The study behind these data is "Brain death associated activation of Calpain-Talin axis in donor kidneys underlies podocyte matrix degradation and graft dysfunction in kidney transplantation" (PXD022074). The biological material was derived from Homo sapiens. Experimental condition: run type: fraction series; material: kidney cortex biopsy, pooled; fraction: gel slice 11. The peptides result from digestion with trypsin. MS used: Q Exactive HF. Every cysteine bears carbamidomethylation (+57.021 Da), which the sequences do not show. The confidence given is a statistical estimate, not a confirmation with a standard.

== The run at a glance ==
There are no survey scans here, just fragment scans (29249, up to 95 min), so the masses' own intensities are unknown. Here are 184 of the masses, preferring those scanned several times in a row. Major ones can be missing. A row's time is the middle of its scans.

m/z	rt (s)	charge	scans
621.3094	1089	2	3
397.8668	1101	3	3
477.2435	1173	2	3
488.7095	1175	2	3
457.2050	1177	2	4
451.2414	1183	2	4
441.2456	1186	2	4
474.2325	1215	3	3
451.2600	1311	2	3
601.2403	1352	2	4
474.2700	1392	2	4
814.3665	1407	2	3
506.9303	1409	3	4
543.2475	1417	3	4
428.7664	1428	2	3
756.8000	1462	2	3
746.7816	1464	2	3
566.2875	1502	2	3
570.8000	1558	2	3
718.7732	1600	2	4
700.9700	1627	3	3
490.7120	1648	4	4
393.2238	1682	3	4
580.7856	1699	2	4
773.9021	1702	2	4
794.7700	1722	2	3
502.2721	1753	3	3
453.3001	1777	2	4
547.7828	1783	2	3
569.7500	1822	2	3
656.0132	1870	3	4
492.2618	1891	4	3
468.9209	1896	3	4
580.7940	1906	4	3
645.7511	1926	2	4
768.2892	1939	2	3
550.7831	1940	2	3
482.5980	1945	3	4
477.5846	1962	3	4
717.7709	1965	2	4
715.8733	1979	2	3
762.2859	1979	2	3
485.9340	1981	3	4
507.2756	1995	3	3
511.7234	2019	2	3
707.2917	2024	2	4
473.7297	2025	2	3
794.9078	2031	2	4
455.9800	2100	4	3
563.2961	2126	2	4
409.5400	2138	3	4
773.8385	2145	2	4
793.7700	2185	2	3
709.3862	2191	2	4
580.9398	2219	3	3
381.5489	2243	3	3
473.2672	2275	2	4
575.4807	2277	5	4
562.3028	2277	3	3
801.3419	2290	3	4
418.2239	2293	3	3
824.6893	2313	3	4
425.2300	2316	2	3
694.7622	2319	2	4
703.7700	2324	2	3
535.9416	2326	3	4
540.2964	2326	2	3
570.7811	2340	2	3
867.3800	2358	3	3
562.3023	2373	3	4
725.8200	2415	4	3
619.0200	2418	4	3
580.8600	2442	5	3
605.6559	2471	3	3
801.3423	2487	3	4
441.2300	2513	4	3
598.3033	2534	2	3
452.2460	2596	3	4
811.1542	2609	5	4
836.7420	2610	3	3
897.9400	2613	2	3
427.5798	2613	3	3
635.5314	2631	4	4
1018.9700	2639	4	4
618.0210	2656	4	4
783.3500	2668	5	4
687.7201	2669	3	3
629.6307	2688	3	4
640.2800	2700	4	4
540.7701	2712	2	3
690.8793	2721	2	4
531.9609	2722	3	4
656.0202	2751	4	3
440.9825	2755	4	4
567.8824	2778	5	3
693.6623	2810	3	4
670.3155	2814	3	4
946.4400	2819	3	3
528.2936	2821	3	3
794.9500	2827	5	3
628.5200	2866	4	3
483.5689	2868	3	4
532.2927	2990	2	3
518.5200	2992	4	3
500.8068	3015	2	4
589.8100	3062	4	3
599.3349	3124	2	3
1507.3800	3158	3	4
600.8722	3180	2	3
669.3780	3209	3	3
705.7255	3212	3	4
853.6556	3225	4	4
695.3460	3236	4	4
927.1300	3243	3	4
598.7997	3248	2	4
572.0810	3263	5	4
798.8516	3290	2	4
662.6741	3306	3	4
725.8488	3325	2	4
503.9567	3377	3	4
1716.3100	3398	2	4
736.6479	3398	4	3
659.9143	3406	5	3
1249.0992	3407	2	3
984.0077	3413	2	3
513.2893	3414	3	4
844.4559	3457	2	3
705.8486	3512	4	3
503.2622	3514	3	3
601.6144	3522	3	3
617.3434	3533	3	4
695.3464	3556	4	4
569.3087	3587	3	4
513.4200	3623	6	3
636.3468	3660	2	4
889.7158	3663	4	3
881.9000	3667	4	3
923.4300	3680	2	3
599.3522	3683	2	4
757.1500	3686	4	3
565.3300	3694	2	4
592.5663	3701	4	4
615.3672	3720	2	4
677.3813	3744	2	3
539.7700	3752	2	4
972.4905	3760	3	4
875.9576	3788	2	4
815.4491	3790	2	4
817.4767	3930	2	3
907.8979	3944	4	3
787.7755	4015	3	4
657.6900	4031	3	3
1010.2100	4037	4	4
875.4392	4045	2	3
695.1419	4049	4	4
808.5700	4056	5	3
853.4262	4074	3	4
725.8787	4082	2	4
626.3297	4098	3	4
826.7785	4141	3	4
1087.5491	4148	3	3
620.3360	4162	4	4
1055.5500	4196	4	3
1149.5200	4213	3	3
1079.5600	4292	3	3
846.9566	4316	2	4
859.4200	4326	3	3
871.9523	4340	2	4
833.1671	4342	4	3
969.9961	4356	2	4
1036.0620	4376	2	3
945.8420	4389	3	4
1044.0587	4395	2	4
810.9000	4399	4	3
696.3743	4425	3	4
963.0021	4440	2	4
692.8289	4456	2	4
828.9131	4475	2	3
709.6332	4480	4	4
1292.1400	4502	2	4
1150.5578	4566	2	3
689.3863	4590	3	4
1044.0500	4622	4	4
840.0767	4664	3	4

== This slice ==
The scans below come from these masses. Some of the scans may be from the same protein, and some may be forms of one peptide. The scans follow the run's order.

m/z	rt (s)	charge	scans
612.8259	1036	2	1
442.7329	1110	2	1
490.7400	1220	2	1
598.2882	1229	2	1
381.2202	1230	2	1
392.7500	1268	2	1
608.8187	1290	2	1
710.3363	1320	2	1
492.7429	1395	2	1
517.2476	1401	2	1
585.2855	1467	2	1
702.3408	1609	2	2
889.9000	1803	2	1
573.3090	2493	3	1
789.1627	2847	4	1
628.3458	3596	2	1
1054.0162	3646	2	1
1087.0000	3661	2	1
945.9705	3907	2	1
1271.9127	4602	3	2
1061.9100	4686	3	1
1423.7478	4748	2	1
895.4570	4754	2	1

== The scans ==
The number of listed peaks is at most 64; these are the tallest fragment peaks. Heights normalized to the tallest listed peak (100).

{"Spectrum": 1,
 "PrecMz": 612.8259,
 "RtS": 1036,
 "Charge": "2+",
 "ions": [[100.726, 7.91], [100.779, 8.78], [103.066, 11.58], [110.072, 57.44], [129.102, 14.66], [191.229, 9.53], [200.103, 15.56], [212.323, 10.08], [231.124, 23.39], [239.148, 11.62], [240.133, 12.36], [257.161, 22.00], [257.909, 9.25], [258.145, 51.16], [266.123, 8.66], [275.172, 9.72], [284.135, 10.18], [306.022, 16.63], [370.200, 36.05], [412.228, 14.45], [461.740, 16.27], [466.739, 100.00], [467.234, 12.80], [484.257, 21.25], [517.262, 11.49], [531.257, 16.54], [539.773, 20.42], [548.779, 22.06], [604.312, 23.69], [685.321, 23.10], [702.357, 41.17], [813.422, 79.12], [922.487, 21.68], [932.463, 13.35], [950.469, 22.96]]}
Fragment matches:
b8-18^2: 466.739
b7: 813.422
imm H: 110.072
y2-17: 258.145
precursor-17^2: 604.312
b6: 685.321
b8: 950.469
y2-18: 257.161
a8: 922.487
b9^2: 539.773
b9-17^2: 531.257
b2: 200.103
y1-18: 129.102
y3: 412.228
b8-18: 932.463
b8-17^2: 467.234
y2: 275.172
int HQ: 266.123
Possible peptides:
#1 AQAREEKHQK - very high
From: Moesin (MSN, P26038) (or a close relative)

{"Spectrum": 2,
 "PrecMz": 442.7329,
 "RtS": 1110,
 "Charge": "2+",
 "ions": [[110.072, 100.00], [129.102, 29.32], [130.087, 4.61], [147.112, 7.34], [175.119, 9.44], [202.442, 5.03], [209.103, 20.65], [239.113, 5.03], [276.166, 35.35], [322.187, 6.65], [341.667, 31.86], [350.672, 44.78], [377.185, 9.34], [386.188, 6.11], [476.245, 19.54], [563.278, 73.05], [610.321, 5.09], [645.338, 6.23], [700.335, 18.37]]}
Fragment matches:
imm H: 110.072
y5: 563.278
y6^2: 350.672
y2: 276.166
y6-18^2: 341.667
int AH: 209.103
y4: 476.245
y6: 700.335
y1: 175.119
y7-18^2: 377.185
b3: 322.187
y7^2: 386.188
Possible peptides:
#1 IAHSAETR - very high
From: Tudor and KH domain-containing protein (TDRKH, Q9Y2W6)

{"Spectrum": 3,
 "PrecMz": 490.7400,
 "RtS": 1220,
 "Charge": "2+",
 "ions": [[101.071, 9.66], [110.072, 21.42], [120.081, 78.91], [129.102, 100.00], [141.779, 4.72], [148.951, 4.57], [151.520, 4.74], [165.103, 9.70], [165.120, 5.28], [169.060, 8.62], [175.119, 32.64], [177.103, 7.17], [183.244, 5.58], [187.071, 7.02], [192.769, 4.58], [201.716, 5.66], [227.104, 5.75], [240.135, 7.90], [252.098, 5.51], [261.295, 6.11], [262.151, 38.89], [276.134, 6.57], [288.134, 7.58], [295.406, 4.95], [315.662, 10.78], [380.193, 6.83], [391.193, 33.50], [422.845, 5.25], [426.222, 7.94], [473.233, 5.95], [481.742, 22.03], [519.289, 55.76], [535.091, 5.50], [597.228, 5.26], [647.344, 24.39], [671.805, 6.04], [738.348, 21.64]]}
Fragment matches:
imm F: 120.081
y4: 519.289
y2: 262.151
y3: 391.193
y1: 175.119
y5: 647.344
precursor-18^2: 481.742
y5-17^2: 315.662
imm Q: 101.071
b2-18: 169.060
y7^2: 426.222
b2: 187.071
int FQ: 276.134
int QKES: 473.233
Possible peptides:
#1 EGFQKESR - high
From: Guanylate-binding protein 1 (GBP1, P32455)

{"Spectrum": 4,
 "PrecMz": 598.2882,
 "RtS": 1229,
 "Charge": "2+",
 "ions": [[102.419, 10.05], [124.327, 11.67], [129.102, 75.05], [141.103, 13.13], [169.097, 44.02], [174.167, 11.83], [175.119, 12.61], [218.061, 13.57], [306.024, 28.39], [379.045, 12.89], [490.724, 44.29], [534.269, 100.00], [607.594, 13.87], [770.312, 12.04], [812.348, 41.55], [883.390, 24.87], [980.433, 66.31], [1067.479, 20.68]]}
Fragment matches:
y5: 534.269
y9: 980.433
y9^2: 490.724
int PA: 169.097
y7: 812.348
y8: 883.390
y10: 1067.479
int PA-28: 141.103
y1: 175.119
Possible peptides:
#1 KSPAYDGNTSR - very high
From: CNK3/IPCEF1 fusion protein (CNK3/IPCEF1, G9CGD6) (or a close relative)

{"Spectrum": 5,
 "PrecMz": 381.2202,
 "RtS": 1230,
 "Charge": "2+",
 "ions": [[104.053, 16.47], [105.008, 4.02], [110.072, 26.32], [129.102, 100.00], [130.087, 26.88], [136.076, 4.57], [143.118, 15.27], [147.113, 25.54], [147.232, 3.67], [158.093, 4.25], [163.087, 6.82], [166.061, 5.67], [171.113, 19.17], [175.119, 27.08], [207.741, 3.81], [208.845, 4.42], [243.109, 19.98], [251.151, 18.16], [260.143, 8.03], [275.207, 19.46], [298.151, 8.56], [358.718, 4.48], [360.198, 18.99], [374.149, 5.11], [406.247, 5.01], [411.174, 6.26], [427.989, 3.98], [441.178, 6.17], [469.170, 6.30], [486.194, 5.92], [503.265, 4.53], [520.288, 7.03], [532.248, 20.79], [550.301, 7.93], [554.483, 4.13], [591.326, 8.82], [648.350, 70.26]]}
Fragment matches:
y1-18: 129.102
y6: 648.350
y1-17: 130.087
y1: 147.113
int GAN: 243.109
y2: 275.207
b2: 171.113
imm M: 104.053
a2: 143.118
y5: 591.326
y4: 520.288
int GANM: 374.149
y3: 406.247
y4-17: 503.265
Possible peptides:
#1 LGANMKK - very high
From: Plastin-3 (PLS3, P13797)

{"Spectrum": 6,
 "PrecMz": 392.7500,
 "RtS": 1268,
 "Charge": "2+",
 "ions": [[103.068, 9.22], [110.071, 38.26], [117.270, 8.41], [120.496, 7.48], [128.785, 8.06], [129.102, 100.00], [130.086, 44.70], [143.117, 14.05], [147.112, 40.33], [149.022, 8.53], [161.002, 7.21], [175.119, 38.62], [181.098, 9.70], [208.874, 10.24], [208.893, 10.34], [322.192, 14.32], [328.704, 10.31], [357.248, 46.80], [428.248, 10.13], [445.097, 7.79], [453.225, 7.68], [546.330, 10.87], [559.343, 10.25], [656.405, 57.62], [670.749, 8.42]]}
Fragment matches:
y1-18: 129.102
y3: 357.248
y1-17: 130.086
y1: 147.112
y6^2: 328.704
y5: 559.343
b4: 428.248
Possible peptides:
#1 KPTTPLK - high
From: B-cell linker protein (BLNK, Q8WV28)

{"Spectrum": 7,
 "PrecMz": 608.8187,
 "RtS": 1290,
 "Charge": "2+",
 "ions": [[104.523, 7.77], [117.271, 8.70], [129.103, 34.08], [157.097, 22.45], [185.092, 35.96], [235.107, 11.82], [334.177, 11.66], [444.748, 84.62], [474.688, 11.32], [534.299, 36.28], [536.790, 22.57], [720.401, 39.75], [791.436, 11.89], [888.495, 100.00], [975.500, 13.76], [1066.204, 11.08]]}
Fragment matches:
y9: 888.495
y9^2: 444.748
y7: 720.401
y5: 534.299
int SP: 185.092
y1-18: 129.103
y11^2: 536.790
int SP-28: 157.097
y8: 791.436
Possible peptides:
#1 GSPSPASVSSGRK - high
From: Serine/threonine-protein kinase A-Raf (ARAF, P10398)

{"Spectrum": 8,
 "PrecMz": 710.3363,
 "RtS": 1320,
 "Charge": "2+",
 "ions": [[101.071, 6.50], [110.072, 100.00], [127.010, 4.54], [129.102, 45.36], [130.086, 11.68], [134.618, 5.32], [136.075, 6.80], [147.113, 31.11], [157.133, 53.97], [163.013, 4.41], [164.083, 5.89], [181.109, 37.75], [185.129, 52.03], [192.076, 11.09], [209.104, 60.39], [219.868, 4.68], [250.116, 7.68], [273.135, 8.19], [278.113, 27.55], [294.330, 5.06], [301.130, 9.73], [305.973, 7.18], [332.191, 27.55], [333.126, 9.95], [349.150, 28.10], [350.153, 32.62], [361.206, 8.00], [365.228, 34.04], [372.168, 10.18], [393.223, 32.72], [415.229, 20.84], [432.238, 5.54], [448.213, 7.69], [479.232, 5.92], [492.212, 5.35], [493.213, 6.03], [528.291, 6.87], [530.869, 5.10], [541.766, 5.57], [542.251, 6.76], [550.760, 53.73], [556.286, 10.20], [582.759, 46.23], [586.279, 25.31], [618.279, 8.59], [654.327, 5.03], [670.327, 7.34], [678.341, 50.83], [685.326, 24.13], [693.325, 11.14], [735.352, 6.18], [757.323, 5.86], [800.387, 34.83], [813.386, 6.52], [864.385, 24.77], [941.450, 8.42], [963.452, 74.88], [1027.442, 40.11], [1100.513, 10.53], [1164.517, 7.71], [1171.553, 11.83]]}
Fragment matches:
imm H: 110.072
y8-64: 963.452
int AH: 209.104
a2: 157.133
y9-64^2: 550.760
b2: 185.129
precursor-64^2: 678.341
y9^2: 582.759
y1-18: 129.102
y8: 1027.442
int AH-28: 181.109
y7-64: 800.387
a4: 365.228
b4: 393.223
y1: 147.113
y3: 332.191
y10-64^2: 586.279
y7: 864.385
b6: 685.326
y4-64: 415.229
y10-64: 1171.553
y1-17: 130.086
y9-64: 1100.513
b5: 556.286
int AHY: 372.168
int HY: 301.130
y10^2: 618.279
b8: 941.450
int HY-28: 273.135
y9: 1164.517
a5: 528.291
imm Y: 136.075
b7: 813.386
imm Q: 101.071
y6: 735.352
y4: 479.232
Possible peptides:
#1 AIAHYEQQM(ox)GQK - very high
From: Guanylate-binding protein 1 (GBP1, P32455) (or a close relative)

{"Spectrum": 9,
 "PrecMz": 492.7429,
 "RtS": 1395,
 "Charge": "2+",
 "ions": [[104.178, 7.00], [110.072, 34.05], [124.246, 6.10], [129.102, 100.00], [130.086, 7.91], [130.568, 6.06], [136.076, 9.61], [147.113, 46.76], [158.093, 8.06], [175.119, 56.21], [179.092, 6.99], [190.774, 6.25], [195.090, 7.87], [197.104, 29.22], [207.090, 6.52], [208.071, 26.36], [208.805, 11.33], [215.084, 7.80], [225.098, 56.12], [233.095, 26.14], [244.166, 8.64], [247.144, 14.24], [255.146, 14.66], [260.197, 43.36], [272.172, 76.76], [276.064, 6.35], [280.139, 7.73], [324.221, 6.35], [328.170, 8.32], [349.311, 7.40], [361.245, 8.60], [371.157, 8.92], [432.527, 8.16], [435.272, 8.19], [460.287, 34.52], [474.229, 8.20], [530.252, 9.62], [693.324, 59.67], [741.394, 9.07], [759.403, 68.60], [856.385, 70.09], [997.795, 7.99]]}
Fragment matches:
y2: 272.172
y6: 856.385
y5: 693.324
y1: 175.119
y2-17: 255.146
y4: 530.252
imm Y: 136.076
y1-17: 158.093
Possible peptides:
#1 KYYEEPR - very high
From: Guanylate-binding protein 1 (GBP1, P32455) (or a close relative)

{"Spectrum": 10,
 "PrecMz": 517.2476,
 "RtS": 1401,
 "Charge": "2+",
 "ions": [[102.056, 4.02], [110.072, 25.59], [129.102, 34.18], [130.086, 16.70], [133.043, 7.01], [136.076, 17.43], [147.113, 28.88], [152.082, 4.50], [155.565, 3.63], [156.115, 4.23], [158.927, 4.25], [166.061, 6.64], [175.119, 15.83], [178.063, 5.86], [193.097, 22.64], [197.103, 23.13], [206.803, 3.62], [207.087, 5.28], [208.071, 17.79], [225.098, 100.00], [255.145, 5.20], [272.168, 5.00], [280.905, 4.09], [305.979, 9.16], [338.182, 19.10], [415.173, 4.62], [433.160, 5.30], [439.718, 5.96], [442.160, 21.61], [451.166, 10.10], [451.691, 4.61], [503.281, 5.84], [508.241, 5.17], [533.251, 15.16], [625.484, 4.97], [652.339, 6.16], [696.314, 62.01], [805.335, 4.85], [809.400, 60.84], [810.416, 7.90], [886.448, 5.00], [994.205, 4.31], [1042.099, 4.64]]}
Fragment matches:
b2: 225.098
y5: 696.314
y6: 809.400
imm H: 110.072
a2: 197.103
b3: 338.182
imm Y: 136.076
y1: 175.119
y4: 533.251
imm C(cam): 133.043
b2-18: 207.087
y2-17: 255.145
precursor-18^2: 508.241
y3-17: 415.173
Possible peptides:
#1 SHIYTCPR - very high
From: Butyrophilin subfamily 2 member A1 (BTN2A1, Q7KYR7) (or a close relative)

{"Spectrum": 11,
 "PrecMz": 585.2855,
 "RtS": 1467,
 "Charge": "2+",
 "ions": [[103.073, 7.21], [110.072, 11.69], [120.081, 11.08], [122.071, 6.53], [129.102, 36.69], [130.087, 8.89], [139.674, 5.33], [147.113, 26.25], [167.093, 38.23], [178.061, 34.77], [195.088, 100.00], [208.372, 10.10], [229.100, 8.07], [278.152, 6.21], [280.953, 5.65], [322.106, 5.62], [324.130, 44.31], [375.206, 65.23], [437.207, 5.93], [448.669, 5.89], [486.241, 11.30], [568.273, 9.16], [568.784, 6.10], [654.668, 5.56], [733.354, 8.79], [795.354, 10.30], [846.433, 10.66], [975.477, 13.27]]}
Fragment matches:
b2: 195.088
y3: 375.206
b3: 324.130
a2: 167.093
y1-18: 129.102
y1: 147.113
y8: 975.477
imm H: 110.072
y4-17: 486.241
y7: 846.433
b7: 795.354
y1-17: 130.087
y6: 733.354
int PM: 229.100
y2: 278.152
b4: 437.207
Possible peptides:
#1 GHEITEQPMK - very high
From: Arylsulfatase F (ARSF, P54793)

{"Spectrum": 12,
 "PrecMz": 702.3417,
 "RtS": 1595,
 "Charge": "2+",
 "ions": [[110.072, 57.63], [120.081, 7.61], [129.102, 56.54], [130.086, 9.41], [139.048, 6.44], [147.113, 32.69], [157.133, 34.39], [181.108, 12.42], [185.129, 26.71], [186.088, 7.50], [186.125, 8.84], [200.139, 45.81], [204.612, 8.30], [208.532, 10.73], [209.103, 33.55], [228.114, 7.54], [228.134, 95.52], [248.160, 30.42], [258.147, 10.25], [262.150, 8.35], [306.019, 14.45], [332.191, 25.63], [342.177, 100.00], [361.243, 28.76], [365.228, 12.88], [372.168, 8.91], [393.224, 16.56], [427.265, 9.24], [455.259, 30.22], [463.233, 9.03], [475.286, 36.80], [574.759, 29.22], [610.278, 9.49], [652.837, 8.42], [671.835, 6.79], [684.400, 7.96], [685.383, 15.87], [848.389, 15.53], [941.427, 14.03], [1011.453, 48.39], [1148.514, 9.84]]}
Against scan 8, this peptide measures about 15.99 Da lighter. Shared peaks include that scan's b2, b4, y1 and y3. Moved by the same mass, divided by the ion's charge: scan 8's y4 to 463.233, y7 to 848.389, y8 to 1011.453, y9 to 1148.514, y9^2 to 574.759.
Fragment matches:
imm H: 110.072
y1-18: 129.102
y8: 1011.453
a2: 157.133
y1: 147.113
y9^2: 574.759
b2: 185.129
y3: 332.191
b4: 393.224
y7: 848.389
a4: 365.228
y2-17: 258.147
y9: 1148.514
y10^2: 610.278
y1-17: 130.086
y4: 463.233
int AHY: 372.168
Possible peptides:
#1 AIAHYEQQMGQK - very high
From: Guanylate-binding protein 1 (GBP1, P32455) (or a close relative)

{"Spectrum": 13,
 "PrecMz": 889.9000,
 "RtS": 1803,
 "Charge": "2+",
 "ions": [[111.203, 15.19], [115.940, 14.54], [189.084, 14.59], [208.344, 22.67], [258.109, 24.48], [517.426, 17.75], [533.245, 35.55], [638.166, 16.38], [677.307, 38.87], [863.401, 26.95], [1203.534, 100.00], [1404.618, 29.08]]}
Fragment matches:
y11: 1203.534
y6: 677.307
y4: 533.245
y13: 1404.618
y8: 863.401
b3-18: 258.109
b2: 189.084
Possible peptides:
#1 TSSVSNPQDSVGSPCSR(me) - low
From: Paxillin (PXN, P49023), if the peptide is right

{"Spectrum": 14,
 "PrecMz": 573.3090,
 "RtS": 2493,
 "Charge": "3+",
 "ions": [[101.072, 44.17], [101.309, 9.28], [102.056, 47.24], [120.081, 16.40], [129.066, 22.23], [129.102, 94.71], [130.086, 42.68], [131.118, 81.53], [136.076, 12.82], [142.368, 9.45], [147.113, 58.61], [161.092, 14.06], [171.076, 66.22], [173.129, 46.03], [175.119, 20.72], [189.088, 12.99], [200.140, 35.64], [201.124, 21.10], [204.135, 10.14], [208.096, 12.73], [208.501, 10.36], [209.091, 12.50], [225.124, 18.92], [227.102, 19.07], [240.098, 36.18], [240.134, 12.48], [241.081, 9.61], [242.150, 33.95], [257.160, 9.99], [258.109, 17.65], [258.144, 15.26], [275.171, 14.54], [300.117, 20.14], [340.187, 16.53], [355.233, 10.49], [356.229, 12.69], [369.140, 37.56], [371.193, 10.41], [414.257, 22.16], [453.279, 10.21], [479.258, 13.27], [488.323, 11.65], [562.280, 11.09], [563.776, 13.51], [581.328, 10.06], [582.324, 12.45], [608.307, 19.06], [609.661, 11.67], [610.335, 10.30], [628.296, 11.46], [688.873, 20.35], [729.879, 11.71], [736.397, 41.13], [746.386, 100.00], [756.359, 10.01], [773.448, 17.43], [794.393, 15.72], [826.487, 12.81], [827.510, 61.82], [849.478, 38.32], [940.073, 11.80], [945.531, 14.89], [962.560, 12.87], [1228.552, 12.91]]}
Fragment matches:
y1-18: 129.102
y1: 147.113
imm E: 102.056
imm Q: 101.072
y1-17: 130.086
y6: 736.397
y7: 849.478
b2: 242.150
y5: 608.307
b2-17: 225.124
imm F: 120.081
y13-17^2: 794.393
y2-17: 258.144
y8-17: 945.531
y2: 275.171
y4: 479.258
y8: 962.560
y4^2: 240.134
y12-18^2: 729.879
b5: 628.296
int QLL: 355.233
b3: 371.193
y10^2: 610.335
b6: 756.359
y2-18: 257.160
Possible peptides:
#1 LQEQEQLLKEGFQK - very high
From: Guanylate-binding protein 1 (GBP1, P32455)

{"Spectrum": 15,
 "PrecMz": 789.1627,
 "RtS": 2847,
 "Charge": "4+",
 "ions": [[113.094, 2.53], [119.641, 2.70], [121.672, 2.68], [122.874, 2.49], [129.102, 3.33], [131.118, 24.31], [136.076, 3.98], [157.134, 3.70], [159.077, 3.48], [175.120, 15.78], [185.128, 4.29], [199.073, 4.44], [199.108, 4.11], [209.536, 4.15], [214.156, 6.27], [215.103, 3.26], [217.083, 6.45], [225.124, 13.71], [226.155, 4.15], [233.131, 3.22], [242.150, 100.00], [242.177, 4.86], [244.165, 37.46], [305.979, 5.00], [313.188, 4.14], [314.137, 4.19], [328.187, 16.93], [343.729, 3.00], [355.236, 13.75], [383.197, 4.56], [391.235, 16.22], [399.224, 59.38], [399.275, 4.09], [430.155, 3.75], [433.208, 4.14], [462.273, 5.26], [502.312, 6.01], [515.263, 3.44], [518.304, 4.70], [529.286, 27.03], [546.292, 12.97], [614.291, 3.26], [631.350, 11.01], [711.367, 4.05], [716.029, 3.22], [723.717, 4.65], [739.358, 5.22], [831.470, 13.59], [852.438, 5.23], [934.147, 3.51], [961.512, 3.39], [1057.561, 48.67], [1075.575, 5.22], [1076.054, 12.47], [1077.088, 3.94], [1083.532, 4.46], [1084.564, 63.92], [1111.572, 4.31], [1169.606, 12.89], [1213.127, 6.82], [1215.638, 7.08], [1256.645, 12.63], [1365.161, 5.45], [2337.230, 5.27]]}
Fragment matches:
b2: 242.150
y19^2: 1084.564
y9: 1057.561
y9^2: 529.286
y1: 175.120
b3: 355.236
b2-17: 225.124
y7: 831.470
y21^2: 1169.606
y23^2: 1256.645
y19-17^2: 1076.054
y5: 631.350
y11: 1215.638
y22^2: 1213.127
int SE: 217.083
a2: 214.156
y4: 502.312
y19-18^2: 1075.575
int PERPCV: 739.358
int SE-18: 199.073
int IA: 185.128
int PES: 314.137
int QIA: 313.188
int TP: 199.108
b7-18: 711.367
int IA-28: 157.134
int AS: 159.077
Possible peptides:
#1 IQIASESSGIPERPCVLTGTPESIEQAKR - high
From: Far upstream element-binding protein 3 (FUBP3, Q96I24)

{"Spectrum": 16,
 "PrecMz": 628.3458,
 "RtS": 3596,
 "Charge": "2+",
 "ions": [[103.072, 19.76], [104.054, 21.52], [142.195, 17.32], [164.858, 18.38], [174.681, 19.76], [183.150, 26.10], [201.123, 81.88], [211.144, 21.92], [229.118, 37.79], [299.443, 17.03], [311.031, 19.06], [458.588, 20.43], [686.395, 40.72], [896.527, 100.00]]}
Fragment matches:
y8: 896.527
a2: 201.123
y6: 686.395
b2: 229.118
int PL-28: 183.150
int PL: 211.144
imm M: 104.054
Possible peptides:
#1 DLMPLLQGNVR - high
From: Arylsulfatase F (ARSF, P54793)

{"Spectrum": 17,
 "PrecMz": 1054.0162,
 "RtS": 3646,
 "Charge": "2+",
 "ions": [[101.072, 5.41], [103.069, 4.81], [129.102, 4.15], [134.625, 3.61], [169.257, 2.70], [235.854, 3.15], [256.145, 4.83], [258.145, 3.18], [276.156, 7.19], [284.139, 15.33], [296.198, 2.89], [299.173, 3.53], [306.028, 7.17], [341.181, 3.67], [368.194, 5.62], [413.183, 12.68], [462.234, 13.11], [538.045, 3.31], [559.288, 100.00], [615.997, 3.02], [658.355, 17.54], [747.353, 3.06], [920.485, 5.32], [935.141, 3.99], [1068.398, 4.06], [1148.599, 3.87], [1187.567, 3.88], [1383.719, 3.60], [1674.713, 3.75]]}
Fragment matches:
y4: 559.288
y5: 658.355
int PW: 284.139
y3: 462.234
int PWE: 413.183
y2: 276.156
b4-18: 368.194
imm Q: 101.072
y7: 920.485
int PW-28: 256.145
y1-18: 129.102
y9: 1148.599
b3: 299.173
y2-18: 258.145
y12^2: 747.353
int VVP: 296.198
Possible peptides:
#1 LGQSLDCNAEVYVVPWEK - high
From: Kininogen-1 (KNG1, P01042)

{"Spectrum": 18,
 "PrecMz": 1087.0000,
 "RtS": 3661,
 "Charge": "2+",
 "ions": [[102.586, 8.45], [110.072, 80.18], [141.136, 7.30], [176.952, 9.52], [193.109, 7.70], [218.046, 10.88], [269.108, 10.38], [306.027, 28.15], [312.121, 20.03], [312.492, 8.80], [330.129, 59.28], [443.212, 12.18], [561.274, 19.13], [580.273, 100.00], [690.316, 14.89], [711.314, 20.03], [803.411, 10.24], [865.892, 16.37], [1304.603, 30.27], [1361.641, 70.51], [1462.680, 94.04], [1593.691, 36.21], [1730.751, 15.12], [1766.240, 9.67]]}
Fragment matches:
b5: 580.273
y13: 1462.680
imm H: 110.072
y12: 1361.641
b3: 330.129
y11: 1304.603
b3-18: 312.121
b6: 711.314
y5: 561.274
y15^2: 865.892
y6: 690.316
b4: 443.212
int HM: 269.108
Possible peptides:
#1 (ac)-ASEIHMTGPMCLIENTNGR - very high
From: Guanylate-binding protein 1 (GBP1, P32455)

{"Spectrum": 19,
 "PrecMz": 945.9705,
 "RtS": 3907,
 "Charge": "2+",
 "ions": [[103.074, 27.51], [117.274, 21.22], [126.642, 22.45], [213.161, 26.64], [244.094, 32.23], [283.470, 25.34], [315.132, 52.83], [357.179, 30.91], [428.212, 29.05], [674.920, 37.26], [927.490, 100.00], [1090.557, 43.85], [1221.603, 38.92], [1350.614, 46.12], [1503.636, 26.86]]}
Fragment matches:
y8: 927.490
y11: 1350.614
y9: 1090.557
y10: 1221.603
int QD: 244.094
int QDL: 357.179
b4: 428.212
Possible peptides:
#1 IAQDLEMYGVNYFSIK - high
From: Moesin (MSN, P26038)

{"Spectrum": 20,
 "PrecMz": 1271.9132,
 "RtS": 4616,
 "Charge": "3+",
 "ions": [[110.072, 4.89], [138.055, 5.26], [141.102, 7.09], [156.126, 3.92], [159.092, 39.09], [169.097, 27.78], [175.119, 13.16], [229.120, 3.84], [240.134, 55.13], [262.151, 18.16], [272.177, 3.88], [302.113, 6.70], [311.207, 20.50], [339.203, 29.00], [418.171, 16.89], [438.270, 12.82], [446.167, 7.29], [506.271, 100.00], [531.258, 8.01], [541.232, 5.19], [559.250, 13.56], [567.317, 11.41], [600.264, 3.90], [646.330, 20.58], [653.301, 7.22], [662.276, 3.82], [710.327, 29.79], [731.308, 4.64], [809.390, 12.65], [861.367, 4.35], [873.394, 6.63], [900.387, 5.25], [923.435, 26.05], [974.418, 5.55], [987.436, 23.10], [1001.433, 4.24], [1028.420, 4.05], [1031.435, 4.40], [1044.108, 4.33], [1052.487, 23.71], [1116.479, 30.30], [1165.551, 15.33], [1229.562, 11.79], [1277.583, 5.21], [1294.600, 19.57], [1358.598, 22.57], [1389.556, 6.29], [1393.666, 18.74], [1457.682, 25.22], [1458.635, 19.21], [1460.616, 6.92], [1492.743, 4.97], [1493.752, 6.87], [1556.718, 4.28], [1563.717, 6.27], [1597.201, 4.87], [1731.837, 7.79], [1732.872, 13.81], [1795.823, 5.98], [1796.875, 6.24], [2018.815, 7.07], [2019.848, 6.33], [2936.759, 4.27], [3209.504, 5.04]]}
Fragment matches:
y4: 506.271
int APA: 240.134
imm W: 159.092
y9: 1116.479
y6: 710.327
int PAAV: 339.203
int AP: 169.097
y8-64: 923.435
y12: 1457.682
y9-64: 1052.487
y8: 987.436
y11: 1358.598
y6-64: 646.330
y11-64: 1294.600
b13: 1458.635
y2: 262.151
a4: 418.171
b5: 559.250
y1: 175.119
int PAAVV: 438.270
y7-64: 809.390
y10: 1229.562
int PAAVVE: 567.317
a5: 531.258
b4: 446.167
y5: 653.301
int AP-28: 141.102
y13-64 13C: 1493.752
int DW: 302.113
y7: 873.394
b17^2: 974.418
b5-18: 541.232
y13-64: 1492.743
imm H: 110.072
b7: 731.308
y13: 1556.718
b18-17^2: 1001.433
int VE: 229.120
Possible peptides:
#1 GSDWLGDQDAIHYMTEQAPAAVVELENYGM(ox)PFSR - very high
From: Succinate dehydrogenase [ubiquinone] flavoprotein subunit, mitochondrial (SDHA, P31040)

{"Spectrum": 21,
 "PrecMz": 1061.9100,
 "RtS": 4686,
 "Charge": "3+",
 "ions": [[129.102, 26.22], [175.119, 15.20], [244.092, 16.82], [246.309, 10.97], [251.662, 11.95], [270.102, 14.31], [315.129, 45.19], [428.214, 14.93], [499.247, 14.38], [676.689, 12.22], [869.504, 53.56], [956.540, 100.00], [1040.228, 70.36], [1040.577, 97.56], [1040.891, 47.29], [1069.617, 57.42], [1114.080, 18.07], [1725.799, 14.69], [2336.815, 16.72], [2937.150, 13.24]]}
Fragment matches:
y8: 956.540
y9: 1069.617
y7: 869.504
b3: 315.129
b20^2: 1114.080
b2: 244.092
y1: 175.119
b4: 428.214
b5: 499.247
Possible peptides:
#1 NEALAALLRDGETLEELM(ox)KLSPEELLLR isolated at M+1 - high
From: Plastin-3 (PLS3, P13797)

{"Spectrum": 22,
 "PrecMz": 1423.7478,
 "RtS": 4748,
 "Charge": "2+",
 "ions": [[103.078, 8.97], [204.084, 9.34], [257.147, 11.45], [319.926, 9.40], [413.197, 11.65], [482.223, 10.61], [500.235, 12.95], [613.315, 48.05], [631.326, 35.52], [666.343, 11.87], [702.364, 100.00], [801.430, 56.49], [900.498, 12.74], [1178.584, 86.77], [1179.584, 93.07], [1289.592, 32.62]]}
Fragment matches:
b7: 702.364
y10 13C: 1179.584
y10: 1178.584
b8: 801.430
b6-18: 613.315
b6: 631.326
b5-18: 500.235
b9: 900.498
b4-18: 413.197
b2: 257.147
Possible peptides:
#1 (ac)-TISSSLAVVDLIDAIQPGCINYDLVK - low
From: Plastin-3 (PLS3, P13797), if the peptide is right

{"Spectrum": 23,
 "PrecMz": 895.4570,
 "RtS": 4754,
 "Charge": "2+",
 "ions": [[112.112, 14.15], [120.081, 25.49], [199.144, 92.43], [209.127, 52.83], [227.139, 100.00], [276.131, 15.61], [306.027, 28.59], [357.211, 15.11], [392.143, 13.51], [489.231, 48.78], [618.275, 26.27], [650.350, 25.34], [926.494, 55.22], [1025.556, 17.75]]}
Fragment matches:
b2: 227.139
a2: 199.144
y7: 926.494
b2-18: 209.127
b4: 489.231
b5: 618.275
imm F: 120.081
y5: 650.350
y8: 1025.556
int FQ: 276.131
y3-18: 357.211
a1: 112.112
int FDE: 392.143
Possible peptides:
#1 (+26)-ISFDEFVYIFQEVK - low
From: Plastin-3 (PLS3, P13797), if the peptide is right

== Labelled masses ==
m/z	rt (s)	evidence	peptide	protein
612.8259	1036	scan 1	AQAREEKHQK	MSN (or a close relative)
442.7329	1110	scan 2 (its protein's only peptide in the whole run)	IAHSAETR	TDRKH (rests on one peptide)
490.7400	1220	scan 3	EGFQKESR	GBP1
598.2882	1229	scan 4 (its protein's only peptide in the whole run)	KSPAYDGNTSR	CNK3/IPCEF1 (or a close relative) (rests on one peptide)
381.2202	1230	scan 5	LGANMKK	PLS3
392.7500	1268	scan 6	KPTTPLK	BLNK
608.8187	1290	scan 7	GSPSPASVSSGRK	ARAF
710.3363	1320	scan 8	AIAHYEQQM(ox)GQK	GBP1 (or a close relative)
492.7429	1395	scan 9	KYYEEPR	GBP1 (or a close relative)
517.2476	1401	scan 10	SHIYTCPR	BTN2A1 (or a close relative)
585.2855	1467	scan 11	GHEITEQPMK	ARSF
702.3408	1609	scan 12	AIAHYEQQMGQK	GBP1 (or a close relative)
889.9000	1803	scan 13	TSSVSNPQDSVGSPCSR(me) (only a guess)	PXN, if the peptide is right
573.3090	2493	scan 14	LQEQEQLLKEGFQK	GBP1
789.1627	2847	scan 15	IQIASESSGIPERPCVLTGTPESIEQAKR	FUBP3
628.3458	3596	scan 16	DLMPLLQGNVR	ARSF
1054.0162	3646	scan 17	LGQSLDCNAEVYVVPWEK	KNG1
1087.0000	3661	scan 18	(ac)-ASEIHMTGPMCLIENTNGR	GBP1
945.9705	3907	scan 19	IAQDLEMYGVNYFSIK	MSN
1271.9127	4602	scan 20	GSDWLGDQDAIHYMTEQAPAAVVELENYGM(ox)PFSR	SDHA
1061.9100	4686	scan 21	NEALAALLRDGETLEELM(ox)KLSPEELLLR isolated at M+1	PLS3
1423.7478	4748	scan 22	(ac)-TISSSLAVVDLIDAIQPGCINYDLVK (only a guess)	PLS3, if the peptide is right
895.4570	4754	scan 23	(+26)-ISFDEFVYIFQEVK (only a guess)	PLS3, if the peptide is right

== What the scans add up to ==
- Scans 1 and 19: 2 peptides of Moesin (MSN, P26038). These scans cover residues 194-209 and 307-316 of its 577 residues. 1 of the peptides could also come from a close relative.
- Scans 3, 8, 9, 12, 14 and 18: 5 peptides of Guanylate-binding protein 1 (GBP1, P32455). These scans cover residues 2-20, 331-342, 446-452 and 554-570 of its 592 residues. 2 of the peptides could also come from a close relative.
- Scans 5 and 21: 2 peptides of Plastin-3 (PLS3, P13797). These scans cover residues 248-275 and 453-459 of its 630 residues. Scans 22 and 23 may belong here too.
- Scans 11 and 16: 2 peptides of Arylsulfatase F (ARSF, P54793). These scans cover residues 250-259 and 428-438 of its 590 residues.